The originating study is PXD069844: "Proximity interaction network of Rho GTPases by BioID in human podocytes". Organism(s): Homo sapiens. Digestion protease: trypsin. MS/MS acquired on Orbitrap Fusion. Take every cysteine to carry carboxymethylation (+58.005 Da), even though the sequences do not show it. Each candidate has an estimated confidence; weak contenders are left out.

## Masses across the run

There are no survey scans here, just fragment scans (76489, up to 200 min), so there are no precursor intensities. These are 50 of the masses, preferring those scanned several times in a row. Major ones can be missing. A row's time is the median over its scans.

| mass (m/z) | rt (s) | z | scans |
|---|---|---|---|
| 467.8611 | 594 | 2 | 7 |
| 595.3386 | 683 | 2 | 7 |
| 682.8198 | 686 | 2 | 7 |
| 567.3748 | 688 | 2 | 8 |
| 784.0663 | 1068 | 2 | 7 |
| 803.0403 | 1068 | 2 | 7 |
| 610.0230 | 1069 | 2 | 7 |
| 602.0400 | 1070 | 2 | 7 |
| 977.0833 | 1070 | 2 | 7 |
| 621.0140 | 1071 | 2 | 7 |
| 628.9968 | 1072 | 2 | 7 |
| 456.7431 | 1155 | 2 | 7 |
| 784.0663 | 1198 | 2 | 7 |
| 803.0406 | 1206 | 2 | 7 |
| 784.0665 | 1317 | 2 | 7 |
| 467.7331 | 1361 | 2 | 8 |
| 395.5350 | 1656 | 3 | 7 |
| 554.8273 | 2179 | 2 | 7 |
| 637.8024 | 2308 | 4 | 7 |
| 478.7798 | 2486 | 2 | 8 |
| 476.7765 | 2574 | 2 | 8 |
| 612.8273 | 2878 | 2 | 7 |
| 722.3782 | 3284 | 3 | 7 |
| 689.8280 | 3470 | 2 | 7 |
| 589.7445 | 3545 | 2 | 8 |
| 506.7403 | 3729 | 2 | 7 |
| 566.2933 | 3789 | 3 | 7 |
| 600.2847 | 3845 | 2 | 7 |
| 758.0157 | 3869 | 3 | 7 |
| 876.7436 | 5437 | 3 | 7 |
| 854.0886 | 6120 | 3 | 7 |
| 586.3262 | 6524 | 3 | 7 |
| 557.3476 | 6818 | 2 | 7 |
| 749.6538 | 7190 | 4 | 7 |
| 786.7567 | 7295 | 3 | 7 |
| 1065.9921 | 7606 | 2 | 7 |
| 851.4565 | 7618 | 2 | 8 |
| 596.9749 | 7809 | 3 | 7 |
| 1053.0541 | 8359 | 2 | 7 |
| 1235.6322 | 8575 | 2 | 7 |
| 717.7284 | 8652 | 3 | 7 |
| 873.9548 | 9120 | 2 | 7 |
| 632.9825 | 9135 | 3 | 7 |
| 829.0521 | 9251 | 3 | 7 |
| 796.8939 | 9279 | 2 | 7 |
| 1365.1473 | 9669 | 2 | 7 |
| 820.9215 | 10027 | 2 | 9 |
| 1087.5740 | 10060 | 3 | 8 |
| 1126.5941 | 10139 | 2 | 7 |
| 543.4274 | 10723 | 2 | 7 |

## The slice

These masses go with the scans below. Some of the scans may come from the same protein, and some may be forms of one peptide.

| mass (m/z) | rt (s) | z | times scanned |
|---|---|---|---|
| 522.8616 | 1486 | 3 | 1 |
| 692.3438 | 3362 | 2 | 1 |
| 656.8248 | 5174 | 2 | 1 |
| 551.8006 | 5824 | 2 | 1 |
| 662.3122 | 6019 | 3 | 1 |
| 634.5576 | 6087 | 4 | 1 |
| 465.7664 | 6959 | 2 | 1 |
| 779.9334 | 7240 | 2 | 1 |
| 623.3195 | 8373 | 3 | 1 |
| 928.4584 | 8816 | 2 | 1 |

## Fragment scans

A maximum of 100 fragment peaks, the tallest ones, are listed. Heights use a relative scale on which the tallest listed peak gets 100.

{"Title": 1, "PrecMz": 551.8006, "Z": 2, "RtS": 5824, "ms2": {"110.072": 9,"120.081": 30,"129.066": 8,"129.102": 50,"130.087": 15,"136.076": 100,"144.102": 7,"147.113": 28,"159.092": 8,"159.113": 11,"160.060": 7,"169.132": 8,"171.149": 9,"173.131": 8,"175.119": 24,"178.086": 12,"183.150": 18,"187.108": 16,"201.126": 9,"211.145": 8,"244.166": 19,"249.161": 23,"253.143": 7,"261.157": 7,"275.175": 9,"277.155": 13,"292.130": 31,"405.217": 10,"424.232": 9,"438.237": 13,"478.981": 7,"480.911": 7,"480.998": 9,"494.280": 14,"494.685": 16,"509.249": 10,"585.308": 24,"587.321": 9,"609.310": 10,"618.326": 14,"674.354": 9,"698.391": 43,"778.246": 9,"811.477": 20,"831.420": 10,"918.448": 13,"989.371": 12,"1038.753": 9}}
Peptide matches:
1. GAYILFYQK - 0.99
Source protein: Ubiquitin carboxyl-terminal hydrolase 43 (USP43, Q70EL4)
Matched peaks:
136.076,Y immonium
129.102,y1-H2O
698.391,y5
292.130,b3
120.081,F immonium
147.113,y1
585.308,y4
249.161,internal YI-CO
811.477,y6
130.087,y1-NH3
277.155,internal YI
438.237,y3
405.217,b4
275.175,y2
129.066,b2

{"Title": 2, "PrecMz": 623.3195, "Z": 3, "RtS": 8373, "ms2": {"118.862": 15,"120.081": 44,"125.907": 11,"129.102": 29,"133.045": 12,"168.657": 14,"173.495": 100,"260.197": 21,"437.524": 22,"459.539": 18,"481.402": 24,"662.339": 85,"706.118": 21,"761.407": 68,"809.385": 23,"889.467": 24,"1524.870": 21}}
Peptide matches:
1. AGVSFFEAAVQVGTEDLK - 0.90
Source protein: G-protein-signaling modulator 2 (GPSM2, P81274)
Matched peaks:
662.339,y6
761.407,y7
120.081,F immonium
129.102,y1-H2O
889.467,y8
809.385,b8
260.197,y2

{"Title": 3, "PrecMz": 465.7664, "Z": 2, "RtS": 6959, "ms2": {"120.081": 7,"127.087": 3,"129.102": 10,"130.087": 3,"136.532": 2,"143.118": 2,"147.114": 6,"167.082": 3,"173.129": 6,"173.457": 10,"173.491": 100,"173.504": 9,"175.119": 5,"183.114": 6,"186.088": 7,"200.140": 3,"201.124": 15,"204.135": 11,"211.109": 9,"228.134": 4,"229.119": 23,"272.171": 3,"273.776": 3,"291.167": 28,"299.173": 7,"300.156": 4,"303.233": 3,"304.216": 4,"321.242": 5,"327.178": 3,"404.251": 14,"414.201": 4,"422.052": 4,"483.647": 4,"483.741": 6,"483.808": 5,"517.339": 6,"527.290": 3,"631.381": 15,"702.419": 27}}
Peptide matches:
1. DLGQLEKK - 0.90
Source protein: Dystrophin (DMD, P11532)
Matched peaks:
702.419,y6
229.119,b2
201.124,a2
404.251,y3
129.102,y1-H2O
211.109,b2-H2O
299.173,internal LGQ
517.339,y4
147.114,y1
414.201,b4
527.290,b5
130.087,y1-NH3

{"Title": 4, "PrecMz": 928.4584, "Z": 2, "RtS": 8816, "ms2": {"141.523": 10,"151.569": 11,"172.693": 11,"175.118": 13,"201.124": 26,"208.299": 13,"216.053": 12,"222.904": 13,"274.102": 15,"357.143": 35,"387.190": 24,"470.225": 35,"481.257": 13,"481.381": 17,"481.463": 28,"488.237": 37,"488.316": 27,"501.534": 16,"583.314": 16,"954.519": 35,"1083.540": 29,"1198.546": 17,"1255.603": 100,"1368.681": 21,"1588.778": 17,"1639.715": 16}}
Peptide matches:
1. ISADTIGDEGFFDLLSR - 0.99
Source protein: G-protein-signaling modulator 2 (GPSM2, P81274)
Matched peaks:
1255.603,y11
488.237,b5
954.519,y8
470.225,b5-H2O
1083.540,y9
488.316,y4
201.124,b2
387.190,b4
1368.681,y12
583.314,b6-H2O
274.102,internal SAD
175.118,y1

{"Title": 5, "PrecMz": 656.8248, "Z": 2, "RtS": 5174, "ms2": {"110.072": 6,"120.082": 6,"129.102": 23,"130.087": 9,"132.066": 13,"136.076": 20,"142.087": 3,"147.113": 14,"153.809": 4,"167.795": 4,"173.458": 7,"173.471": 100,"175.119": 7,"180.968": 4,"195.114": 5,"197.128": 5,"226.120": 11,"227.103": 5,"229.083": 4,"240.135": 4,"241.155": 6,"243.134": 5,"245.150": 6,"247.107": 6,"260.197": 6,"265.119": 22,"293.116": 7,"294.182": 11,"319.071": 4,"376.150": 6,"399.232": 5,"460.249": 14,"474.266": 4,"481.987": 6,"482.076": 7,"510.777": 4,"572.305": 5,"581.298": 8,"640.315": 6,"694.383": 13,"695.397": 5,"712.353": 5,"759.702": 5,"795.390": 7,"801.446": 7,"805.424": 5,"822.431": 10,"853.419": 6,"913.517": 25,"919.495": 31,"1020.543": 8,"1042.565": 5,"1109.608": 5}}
Peptide matches:
1. EYTPQLSAEFK - 0.99
Source protein: Ubiquitin carboxyl-terminal hydrolase 43 (USP43, Q70EL4)
Matched peaks:
919.495,y8
129.102,y1-H2O
265.119,a2
136.076,Y immonium
460.249,y8 2+
147.113,y1
694.383,y6
294.182,y2
822.431,y7
130.087,y1-NH3
1020.543,y9
581.298,y5
293.116,b2
120.082,F immonium
376.150,b3-H2O
805.424,y7-NH3
510.777,y9 2+

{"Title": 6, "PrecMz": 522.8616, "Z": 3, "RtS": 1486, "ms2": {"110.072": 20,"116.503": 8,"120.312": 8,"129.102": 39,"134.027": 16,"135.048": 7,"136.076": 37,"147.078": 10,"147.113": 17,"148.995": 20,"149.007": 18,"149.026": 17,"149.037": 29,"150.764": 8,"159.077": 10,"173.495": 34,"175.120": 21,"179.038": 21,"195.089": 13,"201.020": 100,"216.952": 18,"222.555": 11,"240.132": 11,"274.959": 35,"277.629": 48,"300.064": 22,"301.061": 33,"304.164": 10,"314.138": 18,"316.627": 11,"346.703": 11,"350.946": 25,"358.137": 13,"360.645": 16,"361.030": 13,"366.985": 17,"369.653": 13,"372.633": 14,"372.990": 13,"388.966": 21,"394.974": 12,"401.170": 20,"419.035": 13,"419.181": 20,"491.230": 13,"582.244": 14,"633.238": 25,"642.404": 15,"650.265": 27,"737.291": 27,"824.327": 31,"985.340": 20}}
Peptide matches:
1. HGHSYCSSQGCER - 0.99
Source protein: Cell surface hyaluronidase CEMIP2 (CEMIP2, Q9UHN6)
Matched peaks:
136.076,Y immonium
824.327,y7
737.291,y6
650.265,y5
633.238,y5-NH3
175.120,y1
985.340,y8
110.072,H immonium
419.181,b4
401.170,b4-H2O
314.138,b3-H2O
582.244,b5
195.089,b2
316.627,y5-H2O 2+
304.164,y2

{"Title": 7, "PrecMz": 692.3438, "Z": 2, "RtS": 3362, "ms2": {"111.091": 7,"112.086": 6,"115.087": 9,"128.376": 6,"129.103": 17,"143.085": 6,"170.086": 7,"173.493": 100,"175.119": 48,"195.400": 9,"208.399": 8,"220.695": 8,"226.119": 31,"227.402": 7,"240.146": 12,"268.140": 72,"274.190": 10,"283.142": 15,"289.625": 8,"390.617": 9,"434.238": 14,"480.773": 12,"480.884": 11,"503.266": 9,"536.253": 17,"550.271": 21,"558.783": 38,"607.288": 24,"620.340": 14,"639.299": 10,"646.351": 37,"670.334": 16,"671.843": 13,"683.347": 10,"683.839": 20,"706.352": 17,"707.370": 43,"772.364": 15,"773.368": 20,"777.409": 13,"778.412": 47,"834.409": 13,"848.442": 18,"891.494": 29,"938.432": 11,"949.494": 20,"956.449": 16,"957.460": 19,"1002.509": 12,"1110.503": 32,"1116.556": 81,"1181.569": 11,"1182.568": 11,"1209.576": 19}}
Peptide matches:
1. [Gln->pyro-Glu]-QRPGQQVATCVR - 0.99
Source protein: Cold shock domain-containing protein E1 (CSDE1, O75534)
Matched peaks:
1116.556,y10
268.140,b2
175.119,y1
558.783,y10 2+
1110.503,b10
607.288,y5
550.271,b5
949.494,b9
683.839,precursor-NH3 2+
1209.576,b11
848.442,b8
536.253,y4
706.352,y6
283.142,internal PGQ
777.409,b7
834.409,y7
240.146,a2
683.347,precursor-H2O 2+
274.190,y2
112.086,R-NH3 immonium
Probably mixed in: KANNSQEPSPQLASSVASTR, 3+, precursor 691.35. Ions: y4 434.238, y6 620.340, y7 707.370, b7 772.364, y8 778.412, y9 891.494, b9 956.449

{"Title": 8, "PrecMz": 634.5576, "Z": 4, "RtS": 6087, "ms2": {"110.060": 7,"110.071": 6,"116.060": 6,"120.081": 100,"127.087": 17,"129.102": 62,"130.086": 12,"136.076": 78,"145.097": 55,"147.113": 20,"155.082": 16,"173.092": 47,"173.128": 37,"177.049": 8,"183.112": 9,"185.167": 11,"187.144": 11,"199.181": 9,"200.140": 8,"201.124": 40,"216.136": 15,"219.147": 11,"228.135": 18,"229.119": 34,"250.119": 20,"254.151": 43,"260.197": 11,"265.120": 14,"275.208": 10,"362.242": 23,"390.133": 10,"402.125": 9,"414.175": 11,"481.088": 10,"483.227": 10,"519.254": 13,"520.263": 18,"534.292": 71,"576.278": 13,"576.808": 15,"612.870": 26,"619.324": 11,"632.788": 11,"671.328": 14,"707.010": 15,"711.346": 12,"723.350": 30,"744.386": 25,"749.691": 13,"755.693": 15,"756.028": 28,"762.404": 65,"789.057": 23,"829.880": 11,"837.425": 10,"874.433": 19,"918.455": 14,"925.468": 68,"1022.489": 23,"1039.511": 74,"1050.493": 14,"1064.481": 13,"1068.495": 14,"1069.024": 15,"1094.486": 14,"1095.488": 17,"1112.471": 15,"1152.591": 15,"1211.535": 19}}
Peptide matches:
1. ATVECVKDQFGFINYEVGDSKK - 0.90
Source protein: Cold shock domain-containing protein E1 (CSDE1, O75534)
Matched peaks:
120.081,F immonium
136.076,Y immonium
1039.511,y9
534.292,y5
925.468,y8
762.404,y7
129.102,y1-H2O
145.097,a2
173.092,b2
254.151,b3-H2O
201.124,internal TV
173.128,internal TV-CO
229.119,internal VE
744.386,y7-H2O
362.242,y3
1022.489,y9-NH3
147.113,y1
228.135,internal IN
520.263,y9 2+
155.082,b2-H2O
1152.591,y10
576.808,y10 2+
216.136,internal SK
130.086,y1-NH3
275.208,y2
390.133,internal VEC
183.112,internal TV-H2O
200.140,internal IN-CO

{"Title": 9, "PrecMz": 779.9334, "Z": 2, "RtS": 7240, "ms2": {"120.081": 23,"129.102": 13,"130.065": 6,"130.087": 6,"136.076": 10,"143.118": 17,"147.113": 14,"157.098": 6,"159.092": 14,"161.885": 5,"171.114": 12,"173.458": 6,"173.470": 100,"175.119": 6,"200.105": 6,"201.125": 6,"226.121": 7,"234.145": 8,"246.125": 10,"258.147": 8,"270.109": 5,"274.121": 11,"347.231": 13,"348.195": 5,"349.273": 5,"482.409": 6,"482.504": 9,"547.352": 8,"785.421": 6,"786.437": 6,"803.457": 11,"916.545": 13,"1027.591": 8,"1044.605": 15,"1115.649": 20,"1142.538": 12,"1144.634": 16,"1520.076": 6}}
Peptide matches:
1. AVSWAQLQQSILSK - 0.99
Source protein: Ubiquitin carboxyl-terminal hydrolase 43 (USP43, Q70EL4)
Matched peaks:
1115.649,y10
143.118,a2
1044.605,y9
147.113,y1
159.092,W immonium
129.102,y1-H2O
916.545,y8
347.231,y3
171.114,b2
803.457,y7
547.352,y5
1027.591,y9-NH3
234.145,y2
258.147,b3
786.437,y7-NH3
130.087,y1-NH3

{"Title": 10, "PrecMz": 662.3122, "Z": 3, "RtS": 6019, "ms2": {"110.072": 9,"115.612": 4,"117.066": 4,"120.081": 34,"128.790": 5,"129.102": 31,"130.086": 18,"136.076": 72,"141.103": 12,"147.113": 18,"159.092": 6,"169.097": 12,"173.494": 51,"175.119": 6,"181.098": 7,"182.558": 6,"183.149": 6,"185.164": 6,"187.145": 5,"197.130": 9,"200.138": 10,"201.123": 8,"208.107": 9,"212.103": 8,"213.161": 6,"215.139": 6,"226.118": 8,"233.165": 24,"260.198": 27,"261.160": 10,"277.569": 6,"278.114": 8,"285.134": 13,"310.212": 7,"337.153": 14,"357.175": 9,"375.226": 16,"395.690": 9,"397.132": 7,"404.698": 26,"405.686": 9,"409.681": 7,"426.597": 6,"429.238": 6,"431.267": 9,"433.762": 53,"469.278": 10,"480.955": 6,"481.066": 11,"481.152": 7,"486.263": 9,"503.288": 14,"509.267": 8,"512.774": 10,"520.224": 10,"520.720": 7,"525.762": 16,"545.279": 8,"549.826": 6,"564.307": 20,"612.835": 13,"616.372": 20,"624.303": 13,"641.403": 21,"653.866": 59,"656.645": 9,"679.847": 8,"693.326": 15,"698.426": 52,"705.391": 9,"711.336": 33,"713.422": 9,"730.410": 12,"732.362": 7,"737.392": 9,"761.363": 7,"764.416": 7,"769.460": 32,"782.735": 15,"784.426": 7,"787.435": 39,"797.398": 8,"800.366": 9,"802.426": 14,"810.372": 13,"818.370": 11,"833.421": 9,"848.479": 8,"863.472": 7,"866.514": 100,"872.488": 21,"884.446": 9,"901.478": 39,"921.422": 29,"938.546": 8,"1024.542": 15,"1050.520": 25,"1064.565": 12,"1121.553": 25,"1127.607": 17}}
Peptide matches:
1. LFFHCSQYNGNLQDLK - 0.99
Source protein: Cold shock domain-containing protein E1 (CSDE1, O75534)
Matched peaks:
136.076,Y immonium
901.478,y8
787.435,y7
120.081,F immonium
129.102,y1-H2O
260.198,y2
233.165,a2
616.372,y5
130.086,y1-NH3
147.113,y1
375.226,y3
503.288,y4
730.410,y6
261.160,b2
656.645,precursor-NH3 3+
884.446,y8-NH3
110.072,H immonium
486.263,y4-NH3

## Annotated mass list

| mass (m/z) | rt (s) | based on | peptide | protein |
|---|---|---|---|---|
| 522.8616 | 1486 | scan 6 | HGHSYCSSQGCER | CEMIP2 |
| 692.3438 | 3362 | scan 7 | [Gln->pyro-Glu]-QRPGQQVATCVR | CSDE1 |
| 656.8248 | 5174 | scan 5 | EYTPQLSAEFK | USP43 |
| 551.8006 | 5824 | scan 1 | GAYILFYQK | USP43 |
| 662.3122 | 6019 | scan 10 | LFFHCSQYNGNLQDLK | CSDE1 |
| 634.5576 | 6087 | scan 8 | ATVECVKDQFGFINYEVGDSKK | CSDE1 |
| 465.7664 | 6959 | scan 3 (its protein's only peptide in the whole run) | DLGQLEKK | DMD (rests on one peptide) |
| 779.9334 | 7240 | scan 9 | AVSWAQLQQSILSK | USP43 |
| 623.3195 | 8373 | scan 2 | AGVSFFEAAVQVGTEDLK | GPSM2 |
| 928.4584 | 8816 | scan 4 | ISADTIGDEGFFDLLSR | GPSM2 |

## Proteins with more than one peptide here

- Scans 1, 5 and 9: 3 peptides of Ubiquitin carboxyl-terminal hydrolase 43 (USP43, Q70EL4). These scans cover residues 158-168, 426-439 and 701-709 of its 1123 residues.
- Scans 2 and 4: 2 peptides of G-protein-signaling modulator 2 (GPSM2, P81274). These scans cover residues 42-59 and 482-498 of its 684 residues.
- Scans 7, 8 and 10: 3 peptides of Cold shock domain-containing protein E1 (CSDE1, O75534). These scans cover residues 49-64, 497-508 and 676-697 of its 798 residues.